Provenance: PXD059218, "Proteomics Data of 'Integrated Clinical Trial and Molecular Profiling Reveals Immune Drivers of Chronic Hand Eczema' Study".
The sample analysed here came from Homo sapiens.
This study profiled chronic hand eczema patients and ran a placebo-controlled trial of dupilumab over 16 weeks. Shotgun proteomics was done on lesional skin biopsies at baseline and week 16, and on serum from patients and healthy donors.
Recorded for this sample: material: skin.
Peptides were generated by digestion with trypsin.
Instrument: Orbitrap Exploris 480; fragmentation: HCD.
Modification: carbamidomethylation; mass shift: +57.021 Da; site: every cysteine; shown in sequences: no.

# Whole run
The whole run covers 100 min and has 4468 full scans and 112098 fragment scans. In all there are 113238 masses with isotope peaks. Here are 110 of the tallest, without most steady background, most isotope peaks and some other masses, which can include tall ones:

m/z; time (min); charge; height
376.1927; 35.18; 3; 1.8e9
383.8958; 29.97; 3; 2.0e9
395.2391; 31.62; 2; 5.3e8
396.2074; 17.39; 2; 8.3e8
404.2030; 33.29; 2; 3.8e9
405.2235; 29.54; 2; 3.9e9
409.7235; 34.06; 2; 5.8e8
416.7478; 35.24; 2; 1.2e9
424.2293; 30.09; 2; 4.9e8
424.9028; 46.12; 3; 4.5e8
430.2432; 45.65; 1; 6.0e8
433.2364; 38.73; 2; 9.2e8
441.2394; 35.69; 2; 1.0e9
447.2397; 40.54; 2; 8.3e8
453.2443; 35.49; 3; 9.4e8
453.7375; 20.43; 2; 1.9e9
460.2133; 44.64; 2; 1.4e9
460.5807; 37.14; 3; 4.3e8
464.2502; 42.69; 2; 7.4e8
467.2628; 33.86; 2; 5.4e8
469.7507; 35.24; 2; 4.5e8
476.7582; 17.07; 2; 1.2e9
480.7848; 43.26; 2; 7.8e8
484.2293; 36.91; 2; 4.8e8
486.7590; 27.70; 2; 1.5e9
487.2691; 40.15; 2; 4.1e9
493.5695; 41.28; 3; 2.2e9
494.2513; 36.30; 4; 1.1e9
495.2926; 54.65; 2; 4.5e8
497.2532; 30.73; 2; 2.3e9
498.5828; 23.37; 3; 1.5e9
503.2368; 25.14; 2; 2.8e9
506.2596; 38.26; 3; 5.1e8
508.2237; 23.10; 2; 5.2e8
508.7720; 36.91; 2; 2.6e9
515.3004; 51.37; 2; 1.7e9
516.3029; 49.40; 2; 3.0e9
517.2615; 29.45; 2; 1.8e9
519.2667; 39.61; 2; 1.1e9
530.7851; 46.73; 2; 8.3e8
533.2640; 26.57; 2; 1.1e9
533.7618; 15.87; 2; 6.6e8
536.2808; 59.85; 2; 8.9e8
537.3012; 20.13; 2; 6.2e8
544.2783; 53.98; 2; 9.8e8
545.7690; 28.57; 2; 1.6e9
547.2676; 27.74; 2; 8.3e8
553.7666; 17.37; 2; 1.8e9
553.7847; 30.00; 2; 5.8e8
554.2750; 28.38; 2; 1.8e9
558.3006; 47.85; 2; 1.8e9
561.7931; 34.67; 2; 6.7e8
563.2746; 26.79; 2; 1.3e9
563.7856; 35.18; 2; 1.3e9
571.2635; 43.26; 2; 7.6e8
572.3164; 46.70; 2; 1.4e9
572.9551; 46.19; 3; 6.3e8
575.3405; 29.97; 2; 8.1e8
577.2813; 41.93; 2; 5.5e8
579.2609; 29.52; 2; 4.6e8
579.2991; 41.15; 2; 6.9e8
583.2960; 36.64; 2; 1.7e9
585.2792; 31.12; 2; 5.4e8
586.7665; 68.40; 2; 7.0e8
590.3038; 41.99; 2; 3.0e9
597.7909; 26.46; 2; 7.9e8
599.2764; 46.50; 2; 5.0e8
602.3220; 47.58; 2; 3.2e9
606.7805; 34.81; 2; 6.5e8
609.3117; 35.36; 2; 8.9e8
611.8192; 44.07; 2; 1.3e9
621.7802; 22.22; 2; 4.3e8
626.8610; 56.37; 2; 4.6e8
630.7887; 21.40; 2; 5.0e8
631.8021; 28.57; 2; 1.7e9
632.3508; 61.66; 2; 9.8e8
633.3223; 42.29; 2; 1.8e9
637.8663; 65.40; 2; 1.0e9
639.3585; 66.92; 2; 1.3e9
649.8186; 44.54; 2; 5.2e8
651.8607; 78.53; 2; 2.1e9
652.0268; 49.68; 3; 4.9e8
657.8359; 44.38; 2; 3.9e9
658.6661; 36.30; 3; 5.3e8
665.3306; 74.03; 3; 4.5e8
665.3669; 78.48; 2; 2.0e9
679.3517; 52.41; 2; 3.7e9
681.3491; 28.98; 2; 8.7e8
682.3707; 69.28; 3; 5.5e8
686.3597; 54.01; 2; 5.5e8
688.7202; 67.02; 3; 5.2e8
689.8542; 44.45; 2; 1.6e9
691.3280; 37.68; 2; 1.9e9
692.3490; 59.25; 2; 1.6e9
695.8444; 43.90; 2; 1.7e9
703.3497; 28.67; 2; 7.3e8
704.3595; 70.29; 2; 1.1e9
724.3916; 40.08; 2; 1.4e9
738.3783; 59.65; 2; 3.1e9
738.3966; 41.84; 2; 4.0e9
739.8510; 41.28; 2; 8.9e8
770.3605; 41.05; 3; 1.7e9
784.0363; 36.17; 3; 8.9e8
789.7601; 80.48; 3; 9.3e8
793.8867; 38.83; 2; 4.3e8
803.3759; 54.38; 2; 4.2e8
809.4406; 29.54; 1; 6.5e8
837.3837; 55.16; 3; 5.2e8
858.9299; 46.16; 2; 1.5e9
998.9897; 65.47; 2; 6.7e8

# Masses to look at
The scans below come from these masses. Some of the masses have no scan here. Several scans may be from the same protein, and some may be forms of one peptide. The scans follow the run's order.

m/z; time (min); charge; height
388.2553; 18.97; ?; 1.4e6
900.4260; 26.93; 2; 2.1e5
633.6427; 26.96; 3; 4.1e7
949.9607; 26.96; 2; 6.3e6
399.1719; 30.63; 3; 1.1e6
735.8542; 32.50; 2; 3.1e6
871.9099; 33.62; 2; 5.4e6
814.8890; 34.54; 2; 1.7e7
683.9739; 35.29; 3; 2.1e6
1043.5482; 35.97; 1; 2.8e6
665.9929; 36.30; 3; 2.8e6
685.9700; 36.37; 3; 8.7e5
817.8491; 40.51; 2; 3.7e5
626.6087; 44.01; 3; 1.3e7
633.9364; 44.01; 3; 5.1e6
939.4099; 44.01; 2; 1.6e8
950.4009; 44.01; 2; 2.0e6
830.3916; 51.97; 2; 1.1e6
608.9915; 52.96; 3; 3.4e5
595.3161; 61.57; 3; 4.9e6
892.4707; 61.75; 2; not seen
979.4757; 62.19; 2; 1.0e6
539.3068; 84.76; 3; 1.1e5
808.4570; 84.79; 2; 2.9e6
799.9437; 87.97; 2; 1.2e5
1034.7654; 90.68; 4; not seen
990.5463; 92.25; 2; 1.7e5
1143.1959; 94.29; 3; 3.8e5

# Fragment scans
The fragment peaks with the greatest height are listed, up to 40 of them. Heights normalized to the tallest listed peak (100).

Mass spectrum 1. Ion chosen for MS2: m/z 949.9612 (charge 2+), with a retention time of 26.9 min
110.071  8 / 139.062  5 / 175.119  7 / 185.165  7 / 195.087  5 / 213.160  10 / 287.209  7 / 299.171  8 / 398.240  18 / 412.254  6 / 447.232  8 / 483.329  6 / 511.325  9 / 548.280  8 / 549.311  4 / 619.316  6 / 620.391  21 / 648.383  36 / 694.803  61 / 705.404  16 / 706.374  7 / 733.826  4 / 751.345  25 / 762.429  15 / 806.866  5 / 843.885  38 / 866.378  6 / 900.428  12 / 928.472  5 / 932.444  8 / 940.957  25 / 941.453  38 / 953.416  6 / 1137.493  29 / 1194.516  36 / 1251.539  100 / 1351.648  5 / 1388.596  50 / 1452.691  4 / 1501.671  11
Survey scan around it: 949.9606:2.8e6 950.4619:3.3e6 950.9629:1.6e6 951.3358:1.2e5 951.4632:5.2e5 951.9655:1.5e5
Labelled peaks: y1 +R 175.119; y4 +GTN 447.232; y5 +T 548.280; y6 +A 619.316; y8 +CS 866.378; y9 +S 953.416; y11 +PS 1137.493; y12 +G 1194.516; y13 +G 1251.539; y14 +H 1388.596; y14^2+ 694.803; y15 +L 1501.671; y15^2+ 751.345; y17^2+ +GQ 843.885; y18^2+ +L 900.428; b2 +VL 213.160; b4 +GQ 398.240; b5 +L 511.325; b6 +H 648.383; b7 +G 705.404; b8 +G 762.429; b14 1351.648; b15 +T 1452.691; y16-NH3^2+ 806.866; a2 185.165; a5 483.329; a6 620.391; parent-H2O^2+ 940.957; parent-NH3^2+ 941.453; internal-HG 195.087; internal-LGQ 299.171; internal-LGQL 412.254; Imm-H 110.071
Plausible peptides: {"VLGQLHGGPSSCSATGTNR": "99%"}
Protein: Protease 1 (P15636, Achromobacter lyticus), a common contaminant

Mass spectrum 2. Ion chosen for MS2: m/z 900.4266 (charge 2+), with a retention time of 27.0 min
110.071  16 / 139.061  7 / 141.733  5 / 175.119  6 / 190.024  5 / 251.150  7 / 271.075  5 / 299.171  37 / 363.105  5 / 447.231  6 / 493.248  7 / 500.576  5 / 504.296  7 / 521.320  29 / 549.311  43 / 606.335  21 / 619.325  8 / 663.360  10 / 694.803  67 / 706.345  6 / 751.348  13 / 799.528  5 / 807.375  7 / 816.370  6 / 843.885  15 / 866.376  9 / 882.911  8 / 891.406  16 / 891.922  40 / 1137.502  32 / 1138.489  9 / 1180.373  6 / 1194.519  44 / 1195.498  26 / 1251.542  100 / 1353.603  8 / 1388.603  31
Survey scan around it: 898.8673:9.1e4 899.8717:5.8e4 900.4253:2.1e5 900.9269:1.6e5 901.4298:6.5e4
Against scan 1, the neutral mass is about 99.07 Da lighter. The peaks in common include scan 1's y8, y11, y12, y13, y14, y14^2+, y15^2+ and y17^2+. Moved by the same mass: that scan's b4 to 299.171 (b3 here), b6 to 549.311 (b5 here), b7 to 606.335 (b6 here), b8 to 663.360 (b7 here), b15 to 1353.603 (b14 here).
Labelled peaks: y1 +R 175.119; y4 +GTN 447.231; y6 +AT 619.325; y7 +S 706.345; y8 +C 866.376; y11 +PSS 1137.502; y12 +G 1194.519; y13 +G 1251.542; y14 +H 1388.603; y14^2+ 694.803; y15^2+ +L 751.348; y17^2+ +GQ 843.885; b3 +LGQ 299.171; b5 +LH 549.311; b6 +G 606.335; b7 +G 663.360; b14 1353.603; a5 521.320; parent-H2O^2+ 891.406; parent-NH3^2+ 891.922; internal-LH 251.150; Imm-H 110.071
Plausible peptides: {"LGQLHGGPSSCSATGTNR": "99%"}
Protein: Protease 1 (P15636, Achromobacter lyticus), a common contaminant

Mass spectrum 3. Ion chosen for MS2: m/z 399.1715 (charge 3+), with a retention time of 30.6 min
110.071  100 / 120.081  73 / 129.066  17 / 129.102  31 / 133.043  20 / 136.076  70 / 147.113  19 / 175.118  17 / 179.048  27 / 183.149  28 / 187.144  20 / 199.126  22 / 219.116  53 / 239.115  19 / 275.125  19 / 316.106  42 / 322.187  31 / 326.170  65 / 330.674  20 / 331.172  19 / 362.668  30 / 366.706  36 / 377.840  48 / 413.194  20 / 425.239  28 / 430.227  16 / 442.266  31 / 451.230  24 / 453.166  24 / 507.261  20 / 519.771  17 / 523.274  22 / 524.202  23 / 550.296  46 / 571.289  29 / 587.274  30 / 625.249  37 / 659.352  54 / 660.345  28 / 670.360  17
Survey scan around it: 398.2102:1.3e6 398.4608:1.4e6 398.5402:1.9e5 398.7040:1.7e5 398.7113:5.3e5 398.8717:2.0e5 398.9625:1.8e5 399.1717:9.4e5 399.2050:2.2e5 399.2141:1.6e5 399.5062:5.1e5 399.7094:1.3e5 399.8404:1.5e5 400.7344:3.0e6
Labelled peaks: y1 +C 179.048; y2 +H 316.106; y3 +H 453.166; y4 +A 524.202; y5 +T 625.249; b4-CH4SO 507.261; parent-CH4SO^3+ 377.840; Imm-H 110.071; Imm-F 120.081; Imm-C(cam) 133.043; Imm-Y 136.076
Plausible peptides: {"M(+15.99)YFLTAHHC": "75%"}
Protein: Protease 1 (P15636, Achromobacter lyticus), a common contaminant, if the peptide is right

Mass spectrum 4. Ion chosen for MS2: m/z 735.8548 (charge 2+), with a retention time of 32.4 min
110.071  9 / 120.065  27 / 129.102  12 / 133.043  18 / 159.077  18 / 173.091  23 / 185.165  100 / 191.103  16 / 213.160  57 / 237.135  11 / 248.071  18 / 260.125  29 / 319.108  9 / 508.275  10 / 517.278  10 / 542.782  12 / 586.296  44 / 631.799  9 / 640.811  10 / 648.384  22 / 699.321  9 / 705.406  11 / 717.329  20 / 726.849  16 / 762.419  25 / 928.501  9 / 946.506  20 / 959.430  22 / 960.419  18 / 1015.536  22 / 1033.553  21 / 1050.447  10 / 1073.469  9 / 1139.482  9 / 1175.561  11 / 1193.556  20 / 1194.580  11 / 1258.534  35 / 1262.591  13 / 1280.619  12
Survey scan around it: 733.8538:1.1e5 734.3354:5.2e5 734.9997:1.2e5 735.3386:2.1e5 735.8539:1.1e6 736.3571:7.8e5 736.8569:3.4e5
Against scan 1, the neutral mass is about 428.21 Da lighter. The peaks in common include scan 1's b2, b6, b7 and b8. Shifted by that mass: scan 1's y5 to 120.065 (y1 here), y6 to 191.103 (y2 here), y15 to 1073.469 (y11 here).
Labelled peaks: y1 +T 120.065; y2 +A 191.103; y11 1073.469; y13 +GQ 1258.534; b2 +VL 213.160; b6 648.384; b7 +G 705.406; b8 +G 762.419; b10 +PS 946.506; b11 +S 1033.553; b11^2+ 517.278; b12 +C 1193.556; b13 +S 1280.619; b13^2+ 640.811; y2-H2O 173.091; y3-H2O 260.125; b10-H2O 928.501; b11-H2O 1015.536; b11-H2O^2+ 508.275; b12-H2O 1175.561; b13-H2O 1262.591; b13-H2O^2+ 631.799; a2 185.165; parent-H2O^2+ 726.849; internal-SA 159.077; internal-SC 248.071; internal-CSA 319.108; Imm-H 110.071; Imm-C(cam) 133.043
Plausible peptides: {"VLGQLHGGPSSCSAT": "99%"}
Protein: Protease 1 (P15636, Achromobacter lyticus), a common contaminant

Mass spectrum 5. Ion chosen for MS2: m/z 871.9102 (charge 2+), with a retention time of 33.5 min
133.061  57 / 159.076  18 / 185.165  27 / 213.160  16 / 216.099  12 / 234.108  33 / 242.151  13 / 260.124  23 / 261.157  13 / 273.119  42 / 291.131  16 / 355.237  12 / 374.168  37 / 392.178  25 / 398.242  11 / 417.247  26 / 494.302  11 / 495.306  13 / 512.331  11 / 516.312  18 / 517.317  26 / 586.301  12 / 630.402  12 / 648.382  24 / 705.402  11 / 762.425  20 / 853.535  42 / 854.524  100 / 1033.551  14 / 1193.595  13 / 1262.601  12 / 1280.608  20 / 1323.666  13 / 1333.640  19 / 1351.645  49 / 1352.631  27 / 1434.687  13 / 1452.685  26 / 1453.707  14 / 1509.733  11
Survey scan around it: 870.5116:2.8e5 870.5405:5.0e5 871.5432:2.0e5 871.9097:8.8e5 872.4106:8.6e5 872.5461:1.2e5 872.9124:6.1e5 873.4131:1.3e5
Against scan 1, the neutral mass is about 156.10 Da lighter. The peaks in common include scan 1's b2, b4, b6, b7, b8, b14 and b15. Moved by the same mass: that scan's y4 to 291.131 (y3 here), y5 to 392.178 (y4 here).
Labelled peaks: y1 +N 133.061; y2 +T 234.108; y3 +G 291.131; y4 +T 392.178; b2 +VL 213.160; b4 +GQ 398.242; b6 +LH 648.382; b7 +G 705.402; b8 +G 762.425; b11 +PSS 1033.551; b13 +CS 1280.608; b14 +A 1351.645; b15 +T 1452.685; b16 +G 1509.733; y2-H2O 216.099; y3-H2O 273.119; y4-H2O 374.168; b5-NH3 494.302; b13-H2O 1262.601; b14-H2O 1333.640; b15-H2O 1434.687; a2 185.165; internal-SA 159.076; internal-QL 242.151; internal-SAT 260.124
Plausible peptides: {"VLGQLHGGPSSCSATGTN": "99%"}
Protein: Protease 1 (P15636, Achromobacter lyticus), a common contaminant

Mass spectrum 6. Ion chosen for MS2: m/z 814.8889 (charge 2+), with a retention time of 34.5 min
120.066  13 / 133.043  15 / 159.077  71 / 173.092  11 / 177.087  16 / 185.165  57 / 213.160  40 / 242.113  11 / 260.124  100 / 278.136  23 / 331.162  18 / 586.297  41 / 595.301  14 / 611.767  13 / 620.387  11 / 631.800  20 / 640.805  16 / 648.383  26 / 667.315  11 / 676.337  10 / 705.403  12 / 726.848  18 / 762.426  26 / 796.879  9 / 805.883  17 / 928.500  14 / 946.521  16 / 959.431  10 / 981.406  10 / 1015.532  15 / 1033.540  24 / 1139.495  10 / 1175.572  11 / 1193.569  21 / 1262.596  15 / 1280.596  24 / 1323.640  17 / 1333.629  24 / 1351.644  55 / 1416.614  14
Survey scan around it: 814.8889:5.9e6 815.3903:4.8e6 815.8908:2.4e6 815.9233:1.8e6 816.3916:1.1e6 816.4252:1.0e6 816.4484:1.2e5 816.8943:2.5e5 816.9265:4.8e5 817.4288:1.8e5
Compared with scan 5, this peptide measures about 114.04 Da lighter. Shared peaks include that scan's b2, b6, b7, b8, b11, b13 and b14. Shifted by that mass: that scan's y2 to 120.066 (y1 here), y3 to 177.087 (y2 here), y4 to 278.136 (y3 here).
Labelled peaks: y1 +T 120.066; y2 +G 177.087; y3 +T 278.136; y11 981.406; y15 1416.614; b2 +VL 213.160; b6 648.383; b7 +G 705.403; b8 +G 762.426; b10 +PS 946.521; b11 +S 1033.540; b12 +C 1193.569; b13 +S 1280.596; b13^2+ 640.805; b14 +A 1351.644; b15^2+ +T 726.848; y2-H2O 159.077; y3-H2O 260.124; y4-H2O 331.162; b10-H2O 928.500; b11-H2O 1015.532; b12-H2O 1175.572; b13-H2O 1262.596; b13-H2O^2+ 631.800; b14-H2O 1333.629; b14-H2O^2+ 667.315; a2 185.165; a6 620.387; a14 1323.640; parent-H2O^2+ 805.883; internal-AT 173.092; internal-GPS 242.113; Imm-C(cam) 133.043
Plausible peptides: {"VLGQLHGGPSSCSATGT": "99%"}
Protein: Protease 1 (P15636, Achromobacter lyticus), a common contaminant

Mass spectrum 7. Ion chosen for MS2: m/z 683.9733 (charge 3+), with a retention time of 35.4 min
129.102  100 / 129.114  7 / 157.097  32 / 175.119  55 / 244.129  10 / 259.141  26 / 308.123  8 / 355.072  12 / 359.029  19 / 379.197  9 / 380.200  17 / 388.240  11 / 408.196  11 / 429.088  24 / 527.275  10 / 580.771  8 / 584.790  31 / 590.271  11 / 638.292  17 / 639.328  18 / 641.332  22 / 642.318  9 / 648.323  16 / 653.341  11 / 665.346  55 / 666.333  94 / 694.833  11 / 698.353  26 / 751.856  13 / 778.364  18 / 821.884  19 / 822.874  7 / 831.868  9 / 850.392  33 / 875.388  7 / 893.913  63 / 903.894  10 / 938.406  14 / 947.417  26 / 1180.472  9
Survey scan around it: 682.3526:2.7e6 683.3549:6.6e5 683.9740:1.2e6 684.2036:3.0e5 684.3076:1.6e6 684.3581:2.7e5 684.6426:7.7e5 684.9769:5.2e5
Labelled peaks: y1 +R 175.119; y3 +GR 388.240; y10^2+ 580.771; y11^2+ +D 638.292; y12^2+ +I 694.833; y13^2+ +N 751.856; y14^2+ +C 831.868; y15^2+ +S 875.388; y16^2+ +G 903.894; y17^2+ +S 947.417; b2 +GV 157.097; b3 +S 244.129; b18^2+ 938.406; y14-H2O^2+ 822.874; a2 129.102; Imm-R 129.114
Plausible peptides: {"GVSGSCNIDVVCP(+15.99)EGDGRR": "65%"}
Protein: Protease 1 (P15636, Achromobacter lyticus), a common contaminant, if the peptide is right

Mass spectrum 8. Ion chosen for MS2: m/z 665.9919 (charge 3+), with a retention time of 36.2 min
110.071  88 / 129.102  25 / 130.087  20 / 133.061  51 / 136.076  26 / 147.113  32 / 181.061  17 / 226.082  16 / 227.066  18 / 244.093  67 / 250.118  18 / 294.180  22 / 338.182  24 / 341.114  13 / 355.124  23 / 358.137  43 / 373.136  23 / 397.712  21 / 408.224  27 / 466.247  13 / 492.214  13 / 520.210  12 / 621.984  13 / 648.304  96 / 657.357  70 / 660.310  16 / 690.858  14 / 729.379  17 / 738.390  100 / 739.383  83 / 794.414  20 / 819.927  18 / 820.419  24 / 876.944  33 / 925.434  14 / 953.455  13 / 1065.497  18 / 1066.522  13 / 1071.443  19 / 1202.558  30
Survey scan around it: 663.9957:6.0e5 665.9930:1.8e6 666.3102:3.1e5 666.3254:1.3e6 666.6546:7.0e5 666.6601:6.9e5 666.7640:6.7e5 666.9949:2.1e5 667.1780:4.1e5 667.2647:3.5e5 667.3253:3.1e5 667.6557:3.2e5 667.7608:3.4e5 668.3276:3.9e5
Labelled peaks: no ion series assigned
Plausible peptides: unassigned

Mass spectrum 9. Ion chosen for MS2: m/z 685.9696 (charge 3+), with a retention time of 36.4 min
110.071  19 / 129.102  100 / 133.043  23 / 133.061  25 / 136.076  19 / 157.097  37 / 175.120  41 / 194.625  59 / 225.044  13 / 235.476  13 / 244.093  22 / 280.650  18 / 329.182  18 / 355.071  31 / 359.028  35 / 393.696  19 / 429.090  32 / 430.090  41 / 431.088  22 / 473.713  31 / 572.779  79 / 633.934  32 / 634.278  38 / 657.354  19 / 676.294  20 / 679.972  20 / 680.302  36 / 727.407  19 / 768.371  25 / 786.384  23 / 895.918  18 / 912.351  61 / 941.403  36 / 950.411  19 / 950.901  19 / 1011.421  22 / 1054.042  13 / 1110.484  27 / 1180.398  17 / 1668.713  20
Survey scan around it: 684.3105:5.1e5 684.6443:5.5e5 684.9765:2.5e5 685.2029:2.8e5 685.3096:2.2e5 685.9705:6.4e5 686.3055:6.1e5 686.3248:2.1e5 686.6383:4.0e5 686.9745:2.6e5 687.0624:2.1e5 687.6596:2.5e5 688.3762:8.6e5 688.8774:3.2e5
Labelled peaks: y1 +R 175.120; y3^2+ +GR 194.625; y5^2+ +GD 280.650; y7 +PE 786.384; y7^2+ 393.696; y8^2+ +C 473.713; y10^2+ +VV 572.779; y14 1668.713; y17^2+ +SGS 950.411; b2 +GV 157.097; b9 912.351; b10 +V 1011.421; b11 +V 1110.484; b18^2+ 941.403; y7-H2O 768.371; a2 129.102; parent-H2O^3+ 679.972; parent-NH3^3+ 680.302; Imm-C(cam) 133.043
Plausible peptides: {"GVSGSCNIDVVCPEGDGRR with a sodium ion in place of a proton (+21.982 Da); the site is not settled": "90%"}
Protein: Protease 1 (P15636, Achromobacter lyticus), a common contaminant

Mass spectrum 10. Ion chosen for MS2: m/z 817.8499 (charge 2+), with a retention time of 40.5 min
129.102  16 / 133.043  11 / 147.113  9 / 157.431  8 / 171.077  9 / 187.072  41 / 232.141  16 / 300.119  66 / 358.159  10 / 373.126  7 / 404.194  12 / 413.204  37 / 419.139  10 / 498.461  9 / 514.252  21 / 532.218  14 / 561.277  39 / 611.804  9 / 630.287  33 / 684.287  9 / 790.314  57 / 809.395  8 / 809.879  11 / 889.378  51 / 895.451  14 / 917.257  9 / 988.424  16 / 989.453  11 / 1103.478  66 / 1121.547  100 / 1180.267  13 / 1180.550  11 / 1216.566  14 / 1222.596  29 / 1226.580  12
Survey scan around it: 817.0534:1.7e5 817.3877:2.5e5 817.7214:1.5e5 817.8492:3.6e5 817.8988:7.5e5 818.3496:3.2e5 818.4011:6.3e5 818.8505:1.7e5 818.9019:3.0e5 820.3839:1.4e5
Labelled peaks: y2 +GR 232.141; y4 +GD 404.194; y6 +PE 630.287; y7 +C 790.314; y8 +V 889.378; y10 +DV 1103.478; y11 +I 1216.566; b4 419.139; b5 +I 532.218; Imm-C(cam) 133.043
Plausible peptides: {"GSCNIDVVCPEGDGR": "99%"}
Protein: Protease 1 (P15636, Achromobacter lyticus), a common contaminant

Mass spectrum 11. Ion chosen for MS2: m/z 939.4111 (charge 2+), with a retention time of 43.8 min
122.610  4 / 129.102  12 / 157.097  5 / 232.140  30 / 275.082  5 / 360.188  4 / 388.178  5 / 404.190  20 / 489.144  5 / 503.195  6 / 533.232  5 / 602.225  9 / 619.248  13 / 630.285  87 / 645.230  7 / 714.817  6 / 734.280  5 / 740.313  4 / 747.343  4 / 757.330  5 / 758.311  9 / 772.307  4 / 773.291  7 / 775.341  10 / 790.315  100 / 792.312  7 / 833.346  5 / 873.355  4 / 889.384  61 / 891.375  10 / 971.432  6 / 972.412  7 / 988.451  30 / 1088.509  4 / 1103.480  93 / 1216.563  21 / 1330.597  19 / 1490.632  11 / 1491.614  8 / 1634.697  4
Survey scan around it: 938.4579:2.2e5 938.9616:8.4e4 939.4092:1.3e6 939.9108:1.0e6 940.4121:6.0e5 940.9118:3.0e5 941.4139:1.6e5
Compared with scan 10, the neutral mass is about 243.12 Da heavier. The peaks in common include scan 10's y2, y4, y6, y7, y8, y10 and y11. Shifted by that mass: that scan's b5 to 775.341 (b8 here).
Labelled peaks: y2 +GR 232.140; y4 +GD 404.190; y5 +E 533.232; y6 +P 630.285; y7 +C 790.315; y8 +V 889.384; y9 +V 988.451; y10 +D 1103.480; y11 +I 1216.563; y12 +N 1330.597; y13 +C 1490.632; y15 +GS 1634.697; b2 +GV 157.097; b8 775.341; b11 +DVV 1088.509; y7-H2O 772.307; y7-NH3 773.291; b7-NH3 645.230; b8-H2O 757.330; b8-NH3 758.311; b10-H2O 971.432; b10-NH3 972.412; a2 129.102; a8 747.343; internal-CN 275.082; internal-CNID 503.195
Plausible peptides: {"GVSGSCNIDVVCPEGDGR": "99%"}
Protein: Protease 1 (P15636, Achromobacter lyticus), a common contaminant

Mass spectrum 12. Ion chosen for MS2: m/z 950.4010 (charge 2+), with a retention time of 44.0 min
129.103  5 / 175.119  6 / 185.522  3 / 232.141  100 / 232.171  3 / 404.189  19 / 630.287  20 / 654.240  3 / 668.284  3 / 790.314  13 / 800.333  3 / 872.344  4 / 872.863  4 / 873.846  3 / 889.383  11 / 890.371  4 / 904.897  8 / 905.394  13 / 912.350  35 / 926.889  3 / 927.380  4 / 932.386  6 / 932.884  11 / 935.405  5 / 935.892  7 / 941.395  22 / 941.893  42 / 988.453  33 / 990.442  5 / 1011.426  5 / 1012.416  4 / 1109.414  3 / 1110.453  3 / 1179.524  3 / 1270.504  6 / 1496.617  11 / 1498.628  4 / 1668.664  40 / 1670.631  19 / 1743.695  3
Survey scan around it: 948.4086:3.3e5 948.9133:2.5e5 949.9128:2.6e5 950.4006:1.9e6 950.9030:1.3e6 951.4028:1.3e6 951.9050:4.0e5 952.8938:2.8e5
Compared with scan 11, the neutral mass is about 21.98 Da heavier. Recurring here: scan 11's y2, y4, y6, y7, y8 and y9.
Labelled peaks: y1 +R 175.119; y2 +G 232.141; y4 +GD 404.189; y6 +PE 630.287; y7 +C 790.314; y8 +V 889.383; y9 +V 988.453; y14^2+ 800.333; y16 +SG 1743.695; y16^2+ 872.344; b9 912.350; b10 +V 1011.426; b12 +VC 1270.504; b14 +PE 1496.617; b16 +GD 1668.664; y12-NH3^2+ 668.284; a2 129.103; parent-H2O^2+ 941.395; parent-NH3^2+ 941.893
Plausible peptides: {"GVSGSCNIDVVCPEGDGR and a sodium ion in place of a proton (+21.982 Da), position not fixed by the fragments": "90%"}
Protein: Protease 1 (P15636, Achromobacter lyticus), a common contaminant

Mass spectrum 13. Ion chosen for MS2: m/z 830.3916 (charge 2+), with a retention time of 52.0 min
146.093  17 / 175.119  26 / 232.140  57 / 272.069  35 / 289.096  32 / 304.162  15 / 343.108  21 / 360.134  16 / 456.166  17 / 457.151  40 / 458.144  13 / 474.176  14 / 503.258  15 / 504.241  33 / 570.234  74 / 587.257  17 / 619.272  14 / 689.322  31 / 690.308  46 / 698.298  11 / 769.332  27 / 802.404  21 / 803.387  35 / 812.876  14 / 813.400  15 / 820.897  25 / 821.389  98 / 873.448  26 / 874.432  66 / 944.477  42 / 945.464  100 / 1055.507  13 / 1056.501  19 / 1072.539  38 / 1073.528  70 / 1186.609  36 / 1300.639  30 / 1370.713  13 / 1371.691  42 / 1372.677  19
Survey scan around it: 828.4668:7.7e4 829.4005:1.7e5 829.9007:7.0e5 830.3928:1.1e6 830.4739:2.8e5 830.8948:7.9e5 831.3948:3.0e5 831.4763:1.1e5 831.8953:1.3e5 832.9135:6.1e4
Labelled peaks: y1 +R 175.119; y8 1072.539; y11 +GEL 1371.691; b3 +GAC 289.096; y8-NH3 1055.507; b5-H2O 457.151; b6-H2O 570.234; parent-H2O^2+ 821.389
Plausible peptides: {"GACGELRQPQDICR": "60%"}
Protein: ATP-binding cassette sub-family C member 10 (ABCC10, Q5T3U5), if the peptide is right
Another precursor seems to contribute: QCANLQAAIADAEQR, 2+, precursor 829.90. Ions: b3 360.134; b4 474.176; y4 503.258; b5 587.257; y6 689.322; y7 802.404; y8 873.448; y9 944.477

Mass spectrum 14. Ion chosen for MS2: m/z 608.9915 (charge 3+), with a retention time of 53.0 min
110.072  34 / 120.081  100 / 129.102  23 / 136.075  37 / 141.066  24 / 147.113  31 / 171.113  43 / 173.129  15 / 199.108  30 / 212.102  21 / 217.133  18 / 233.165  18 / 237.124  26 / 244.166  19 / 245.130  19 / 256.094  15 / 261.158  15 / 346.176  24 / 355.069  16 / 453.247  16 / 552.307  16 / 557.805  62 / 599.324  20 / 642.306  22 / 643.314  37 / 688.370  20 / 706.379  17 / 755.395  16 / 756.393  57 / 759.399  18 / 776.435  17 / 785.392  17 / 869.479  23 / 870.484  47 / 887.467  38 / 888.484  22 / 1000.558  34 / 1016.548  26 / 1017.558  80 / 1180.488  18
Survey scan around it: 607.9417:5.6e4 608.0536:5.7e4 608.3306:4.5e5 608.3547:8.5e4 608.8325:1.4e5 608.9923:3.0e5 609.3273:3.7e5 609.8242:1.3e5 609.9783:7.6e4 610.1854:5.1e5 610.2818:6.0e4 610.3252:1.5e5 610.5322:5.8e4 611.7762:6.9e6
Labelled peaks: y1 +K 147.113; y5 688.370; y8 +GAA 887.467; y9 +L 1000.558; y14^2+ 776.435; y1-H2O 129.102; b2-H2O 141.066; b3-H2O 256.094; internal-PNLQ 453.247; Imm-H 110.072; Imm-Y 136.075
Plausible peptides: {"ASDPNLQVLGAAYIQHK": "90%"}
Protein: Plakophilin-3 (PKP3, Q9Y446)

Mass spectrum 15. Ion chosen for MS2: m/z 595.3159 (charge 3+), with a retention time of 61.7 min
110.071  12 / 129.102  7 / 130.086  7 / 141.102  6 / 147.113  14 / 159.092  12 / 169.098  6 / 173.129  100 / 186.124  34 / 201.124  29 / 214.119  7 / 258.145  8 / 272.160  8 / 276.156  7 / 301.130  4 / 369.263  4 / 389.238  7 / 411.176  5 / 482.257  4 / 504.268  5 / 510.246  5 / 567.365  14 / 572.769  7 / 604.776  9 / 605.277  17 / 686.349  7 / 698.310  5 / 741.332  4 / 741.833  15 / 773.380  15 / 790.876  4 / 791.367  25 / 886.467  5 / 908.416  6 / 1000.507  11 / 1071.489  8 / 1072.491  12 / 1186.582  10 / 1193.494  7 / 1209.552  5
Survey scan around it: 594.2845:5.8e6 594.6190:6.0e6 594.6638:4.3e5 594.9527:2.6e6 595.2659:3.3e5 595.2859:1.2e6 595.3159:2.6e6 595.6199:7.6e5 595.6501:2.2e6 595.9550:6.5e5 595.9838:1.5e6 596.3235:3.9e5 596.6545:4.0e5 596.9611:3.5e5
Labelled peaks: y1 +K 147.113; y6 686.349; y7 +S 773.380; y8 +L 886.467; y9 +N 1000.507; y10 +W 1186.582; b2 +NV 214.119; y1-H2O 129.102; y1-NH3 130.086; a2 186.124; internal-VTG 258.145; internal-TGI 272.160; Imm-H 110.071; Imm-W 159.092
Plausible peptides: {"NVTGILWNLSSSDHLK": "90%"}
Protein: Plakophilin-3 (PKP3, Q9Y446)

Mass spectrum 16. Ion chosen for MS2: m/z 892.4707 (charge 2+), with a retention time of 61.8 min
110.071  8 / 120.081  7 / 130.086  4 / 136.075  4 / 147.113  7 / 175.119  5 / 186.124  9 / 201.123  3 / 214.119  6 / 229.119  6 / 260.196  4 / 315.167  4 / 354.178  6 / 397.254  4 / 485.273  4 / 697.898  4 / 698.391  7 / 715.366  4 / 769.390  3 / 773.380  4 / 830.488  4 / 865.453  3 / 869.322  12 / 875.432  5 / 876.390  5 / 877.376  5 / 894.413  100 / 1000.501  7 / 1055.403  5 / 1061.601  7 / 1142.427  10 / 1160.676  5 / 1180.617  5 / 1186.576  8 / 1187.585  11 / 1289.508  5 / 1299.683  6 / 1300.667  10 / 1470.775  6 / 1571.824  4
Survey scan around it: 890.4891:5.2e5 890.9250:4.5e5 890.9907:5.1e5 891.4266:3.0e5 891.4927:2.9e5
The same neutral mass as scan 15, at another charge and at about the same time. Recurring here: that scan's b2, y1, y7, y9 and y10.
Labelled peaks: y1 +K 147.113; y2 +L 260.196; y3 +H 397.254; y7 773.380; y9 +NL 1000.501; y10 +W 1186.576; y11 +L 1299.683; b2 +NV 214.119; b3 +T 315.167; b5 +GI 485.273; y1-NH3 130.086; b4-H2O 354.178; a2 186.124; Imm-H 110.071; y10 isotope 1187.585
Plausible peptides: {"NVTGILWNLSSSDHLK": "99%"}
Protein: Plakophilin-3 (PKP3, Q9Y446)

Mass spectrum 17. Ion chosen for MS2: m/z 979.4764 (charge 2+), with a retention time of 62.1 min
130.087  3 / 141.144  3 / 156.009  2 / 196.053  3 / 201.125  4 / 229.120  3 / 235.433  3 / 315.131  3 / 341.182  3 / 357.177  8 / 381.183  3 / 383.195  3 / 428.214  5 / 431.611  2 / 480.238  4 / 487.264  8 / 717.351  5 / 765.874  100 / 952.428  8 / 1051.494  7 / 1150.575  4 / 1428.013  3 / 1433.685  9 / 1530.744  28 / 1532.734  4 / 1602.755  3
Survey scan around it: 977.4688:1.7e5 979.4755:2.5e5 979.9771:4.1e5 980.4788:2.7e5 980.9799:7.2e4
Labelled peaks: y4 487.264; y8 952.428; y9 +V 1051.494; y10 +V 1150.575; y13 +PGE 1433.685; y13^2+ 717.351; y14 +P 1530.744; y14^2+ 765.874; b2 +DL 229.120; b4 +AG 357.177; b5 +A 428.214; a2 201.125; internal-PGEV 383.195
Plausible peptides: {"DLAGAPPGEVVGCFTPQSR": "90%"}
Protein: Plakophilin-3 (PKP3, Q9Y446)

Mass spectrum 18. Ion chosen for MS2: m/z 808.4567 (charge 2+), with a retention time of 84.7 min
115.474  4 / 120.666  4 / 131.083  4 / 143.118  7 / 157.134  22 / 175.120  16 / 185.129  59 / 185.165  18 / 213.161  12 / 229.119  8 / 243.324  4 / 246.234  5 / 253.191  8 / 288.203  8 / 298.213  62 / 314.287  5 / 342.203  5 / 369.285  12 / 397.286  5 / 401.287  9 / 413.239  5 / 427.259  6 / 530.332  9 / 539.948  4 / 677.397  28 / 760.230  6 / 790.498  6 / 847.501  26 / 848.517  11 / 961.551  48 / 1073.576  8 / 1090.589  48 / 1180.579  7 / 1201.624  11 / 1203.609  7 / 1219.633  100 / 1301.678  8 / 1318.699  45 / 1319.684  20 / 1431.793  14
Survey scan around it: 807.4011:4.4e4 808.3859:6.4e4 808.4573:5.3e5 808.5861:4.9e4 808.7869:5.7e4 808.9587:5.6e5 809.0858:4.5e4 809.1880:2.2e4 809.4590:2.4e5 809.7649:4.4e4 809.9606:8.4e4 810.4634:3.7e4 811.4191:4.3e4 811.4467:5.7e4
Labelled peaks: y1 +R 175.120; y2 +L 288.203; y3 +L 401.287; y4 +E 530.332; y5 +F 677.397; y7 +GI 847.501; y8 +N 961.551; y9 +E 1090.589; y10 +E 1219.633; y11 +V 1318.699; y12 +L 1431.793; b2 +LA 185.129; b3 +L 298.213; b4 +V 397.286; y9-NH3 1073.576; y10-H2O 1201.624; y11-NH3 1301.678; a2 157.134; a4 369.285; internal-LV-CO 185.165; internal-LV 213.161; internal-VE 229.119; internal-LVE 342.203; internal-ALVE 413.239
Plausible peptides: {"LALVEENGIFELLR": "99%"}
Protein: Plakophilin-3 (PKP3, Q9Y446)

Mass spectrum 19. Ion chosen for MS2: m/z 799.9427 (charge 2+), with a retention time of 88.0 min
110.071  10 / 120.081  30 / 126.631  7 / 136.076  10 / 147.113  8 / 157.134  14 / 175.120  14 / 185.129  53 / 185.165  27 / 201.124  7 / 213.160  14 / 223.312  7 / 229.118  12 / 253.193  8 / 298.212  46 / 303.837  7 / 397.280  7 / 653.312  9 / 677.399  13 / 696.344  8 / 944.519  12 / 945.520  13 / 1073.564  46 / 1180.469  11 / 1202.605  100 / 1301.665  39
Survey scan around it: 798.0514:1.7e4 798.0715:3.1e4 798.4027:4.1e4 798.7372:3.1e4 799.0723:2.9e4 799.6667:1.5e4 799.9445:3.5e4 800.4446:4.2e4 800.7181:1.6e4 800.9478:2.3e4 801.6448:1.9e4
Relative to scan 18, this peptide measures about 17.03 Da lighter. The peaks in common include scan 18's b2, b3, b4, y1 and y5. Moved by the same mass: that scan's y8 to 944.519, y9 to 1073.564, y10 to 1202.605, y11 to 1301.665.
Labelled peaks: y1 +R 175.120; y5 677.399; y8 +N(-17.03)GI 944.519; y9 +E 1073.564; y10 +E 1202.605; y11 +V 1301.665; b2 +LA 185.129; b3 +L 298.212; b4 +V 397.280; a2 157.134; internal-LV-CO 185.165; internal-VE-CO 201.124; internal-LV 213.160; internal-VE 229.118; Imm-F 120.081; y8 isotope 945.520
Plausible peptides: {"LALVEEN(-17.03)GIFELLR": "70%"}
Protein: Plakophilin-3 (PKP3, Q9Y446), if the peptide is right

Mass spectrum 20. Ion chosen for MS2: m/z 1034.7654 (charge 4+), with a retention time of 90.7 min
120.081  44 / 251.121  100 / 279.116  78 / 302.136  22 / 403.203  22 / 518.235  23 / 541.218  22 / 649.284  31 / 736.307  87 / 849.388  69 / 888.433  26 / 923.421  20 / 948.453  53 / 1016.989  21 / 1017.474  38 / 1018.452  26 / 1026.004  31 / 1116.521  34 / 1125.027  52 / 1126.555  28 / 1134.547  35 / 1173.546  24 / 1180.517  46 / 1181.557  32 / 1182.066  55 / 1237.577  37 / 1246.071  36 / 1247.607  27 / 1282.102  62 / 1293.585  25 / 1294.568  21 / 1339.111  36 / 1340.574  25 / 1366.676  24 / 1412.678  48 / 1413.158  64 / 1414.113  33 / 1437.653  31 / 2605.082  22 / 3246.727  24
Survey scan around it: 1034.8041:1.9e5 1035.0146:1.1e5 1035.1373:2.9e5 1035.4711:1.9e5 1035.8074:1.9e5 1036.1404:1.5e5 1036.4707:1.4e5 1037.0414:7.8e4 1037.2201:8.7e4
Labelled peaks: y3 +NNR 403.203; y4 +D 518.235; y5 +M 649.284; y6 +S 736.307; y7 +L 849.388; y8 +V 948.453; y10 +SV 1134.547; b12 1366.676; b20-H2O^2+ 1126.555; Imm-F 120.081
Plausible peptides: {"SLPEEINFIHSVFDAELSQLQTQVGDTSVVLSMDNNR selected as M+3": "60%"}
Protein: Keratin, type II cytoskeletal 75 (KRT75, O95678) (or a close relative), if the peptide is right

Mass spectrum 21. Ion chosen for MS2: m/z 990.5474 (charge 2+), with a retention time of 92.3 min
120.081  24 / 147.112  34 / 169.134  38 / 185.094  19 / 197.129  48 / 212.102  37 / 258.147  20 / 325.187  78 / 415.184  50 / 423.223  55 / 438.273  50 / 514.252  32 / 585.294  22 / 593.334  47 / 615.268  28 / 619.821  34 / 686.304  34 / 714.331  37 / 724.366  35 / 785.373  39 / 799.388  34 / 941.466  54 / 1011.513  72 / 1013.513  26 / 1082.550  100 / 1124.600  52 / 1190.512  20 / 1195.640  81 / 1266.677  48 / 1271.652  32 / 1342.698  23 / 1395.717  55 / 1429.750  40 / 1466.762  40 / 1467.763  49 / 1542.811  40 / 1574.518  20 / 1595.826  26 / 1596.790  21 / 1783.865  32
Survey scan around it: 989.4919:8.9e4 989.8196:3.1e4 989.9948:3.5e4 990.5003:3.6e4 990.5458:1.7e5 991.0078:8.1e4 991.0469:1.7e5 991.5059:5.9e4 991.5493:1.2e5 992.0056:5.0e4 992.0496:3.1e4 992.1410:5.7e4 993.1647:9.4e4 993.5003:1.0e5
Labelled peaks: y1 +K 147.112; y9 1124.600; y10 +F 1271.652; y11 +A 1342.698; y12 +S 1429.750; y13 +L 1542.811; b3 +IPN 325.187; b4 +I 438.273; Imm-F 120.081
Plausible peptides: {"IPNILSAFPFLQEYTVK": "90%"}
Protein: Glutathione S-transferase A4 (GSTA4, O15217)
Another precursor seems to contribute: VPSTEAEALASSLMGLFEK, 2+, precursor 990.50. Ions: b2 197.129; y3 423.223; b5 514.252; b7 714.331; y6 724.366; y9 1011.513; y10 1082.550; y11 1195.640; y12 1266.677; y13 1395.717; y14 1466.762; y17 1783.865

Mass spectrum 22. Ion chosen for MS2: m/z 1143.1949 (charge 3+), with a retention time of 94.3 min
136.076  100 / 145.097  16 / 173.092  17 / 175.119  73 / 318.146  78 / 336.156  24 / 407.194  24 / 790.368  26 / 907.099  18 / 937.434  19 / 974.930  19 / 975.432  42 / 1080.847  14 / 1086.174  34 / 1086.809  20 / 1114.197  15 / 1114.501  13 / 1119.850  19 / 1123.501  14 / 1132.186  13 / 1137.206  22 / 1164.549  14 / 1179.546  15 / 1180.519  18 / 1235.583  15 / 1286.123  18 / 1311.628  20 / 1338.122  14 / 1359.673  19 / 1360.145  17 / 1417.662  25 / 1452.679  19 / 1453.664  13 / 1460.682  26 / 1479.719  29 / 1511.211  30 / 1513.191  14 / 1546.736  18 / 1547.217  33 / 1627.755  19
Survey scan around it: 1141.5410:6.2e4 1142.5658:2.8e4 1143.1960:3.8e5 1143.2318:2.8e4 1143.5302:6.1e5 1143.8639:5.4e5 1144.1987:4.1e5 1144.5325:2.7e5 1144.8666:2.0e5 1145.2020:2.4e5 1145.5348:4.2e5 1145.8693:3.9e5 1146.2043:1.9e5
Labelled peaks: y1 +R 175.119; y6 790.368; y7 +F 937.434; y9 +NL 1164.549; y10 +F 1311.628; y12 +PA 1479.719; y21^2+ 1235.583; y22^2+ +T 1286.123; y25^2+ +SDF 1460.682; y26^2+ +T 1511.211; y27^2+ +A 1546.736; b2 +AT 173.092; b3 +Y 336.156; b4 +A 407.194; b3-H2O 318.146; a2 145.097; parent-H2O^3+ 1137.206; Imm-Y 136.076
Plausible peptides: {"ATYATSDFTLLELNNAANPAFNLFWAGWDR, carrying a calcium ion in place of two protons (+37.947 Da) at an undetermined site": "40%"}
Protein: Protease 1 (P15636, Achromobacter lyticus), a common contaminant, if the peptide is right

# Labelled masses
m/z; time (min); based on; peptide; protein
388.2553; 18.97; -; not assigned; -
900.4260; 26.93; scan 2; LGQLHGGPSSCSATGTNR; Protease 1 (P15636) of Achromobacter lyticus, a contaminant
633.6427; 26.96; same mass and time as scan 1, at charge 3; VLGQLHGGPSSCSATGTNR; Protease 1 (P15636) of Achromobacter lyticus, a contaminant
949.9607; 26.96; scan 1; VLGQLHGGPSSCSATGTNR; Protease 1 (P15636) of Achromobacter lyticus, a contaminant
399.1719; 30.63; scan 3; M(+15.99)YFLTAHHC (uncertain); Protease 1 (P15636) of Achromobacter lyticus, a contaminant, if the peptide is right
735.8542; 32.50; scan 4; VLGQLHGGPSSCSAT; Protease 1 (P15636) of Achromobacter lyticus, a contaminant
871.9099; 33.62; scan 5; VLGQLHGGPSSCSATGTN; Protease 1 (P15636) of Achromobacter lyticus, a contaminant
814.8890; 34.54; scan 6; VLGQLHGGPSSCSATGT; Protease 1 (P15636) of Achromobacter lyticus, a contaminant
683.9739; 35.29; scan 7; GVSGSCNIDVVCP(+15.99)EGDGRR (uncertain); Protease 1 (P15636) of Achromobacter lyticus, a contaminant, if the peptide is right
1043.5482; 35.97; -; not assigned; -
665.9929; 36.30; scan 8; not assigned; -
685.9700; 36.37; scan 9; GVSGSCNIDVVCPEGDGRR and a sodium ion in place of a proton (+21.982 Da), position not fixed by the fragments; Protease 1 (P15636) of Achromobacter lyticus, a contaminant
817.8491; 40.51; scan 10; GSCNIDVVCPEGDGR; Protease 1 (P15636) of Achromobacter lyticus, a contaminant
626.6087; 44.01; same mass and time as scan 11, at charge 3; GVSGSCNIDVVCPEGDGR; Protease 1 (P15636) of Achromobacter lyticus, a contaminant
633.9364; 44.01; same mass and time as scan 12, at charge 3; GVSGSCNIDVVCPEGDGR with a sodium ion in place of a proton (+21.982 Da) (unlocalised); Protease 1 (P15636) of Achromobacter lyticus, a contaminant
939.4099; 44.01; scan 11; GVSGSCNIDVVCPEGDGR; Protease 1 (P15636) of Achromobacter lyticus, a contaminant
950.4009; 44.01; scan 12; GVSGSCNIDVVCPEGDGR, carrying a sodium ion in place of a proton (+21.982 Da) at an undetermined site; Protease 1 (P15636) of Achromobacter lyticus, a contaminant
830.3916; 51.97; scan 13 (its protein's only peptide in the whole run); GACGELRQPQDICR (uncertain); ABCC10, if the peptide is right (rests on one peptide)
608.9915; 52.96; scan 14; ASDPNLQVLGAAYIQHK; PKP3
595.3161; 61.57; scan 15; NVTGILWNLSSSDHLK; PKP3
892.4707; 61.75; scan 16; NVTGILWNLSSSDHLK; PKP3
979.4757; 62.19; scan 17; DLAGAPPGEVVGCFTPQSR; PKP3
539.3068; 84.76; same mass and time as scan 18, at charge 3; LALVEENGIFELLR; PKP3
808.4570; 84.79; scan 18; LALVEENGIFELLR; PKP3
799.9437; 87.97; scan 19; LALVEEN(-17.03)GIFELLR (uncertain); PKP3, if the peptide is right
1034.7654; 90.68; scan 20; SLPEEINFIHSVFDAELSQLQTQVGDTSVVLSMDNNR selected as M+3 (uncertain); KRT75 (or a close relative), if the peptide is right
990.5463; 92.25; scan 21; IPNILSAFPFLQEYTVK; GSTA4
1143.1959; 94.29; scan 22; ATYATSDFTLLELNNAANPAFNLFWAGWDR and a calcium ion in place of two protons (+37.947 Da), position not fixed by the fragments (only a guess); Protease 1 (P15636) of Achromobacter lyticus, a contaminant, if the peptide is right

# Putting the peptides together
- Scans 1, 2, 4, 5, 6, 9, 10, 11 and 12: 8 peptides of Protease 1 (P15636, Achromobacter lyticus), a common contaminant. These scans cover residues 206-224 and 410-428 of its 653 residues. Scans 3, 7 and 22 may belong here too.
- Scans 14, 15, 16, 17 and 18: 4 peptides of Plakophilin-3 (PKP3, Q9Y446). These scans cover residues 330-346, 397-410, 422-437 and 557-575 of its 797 residues. Scan 19 may belong here too.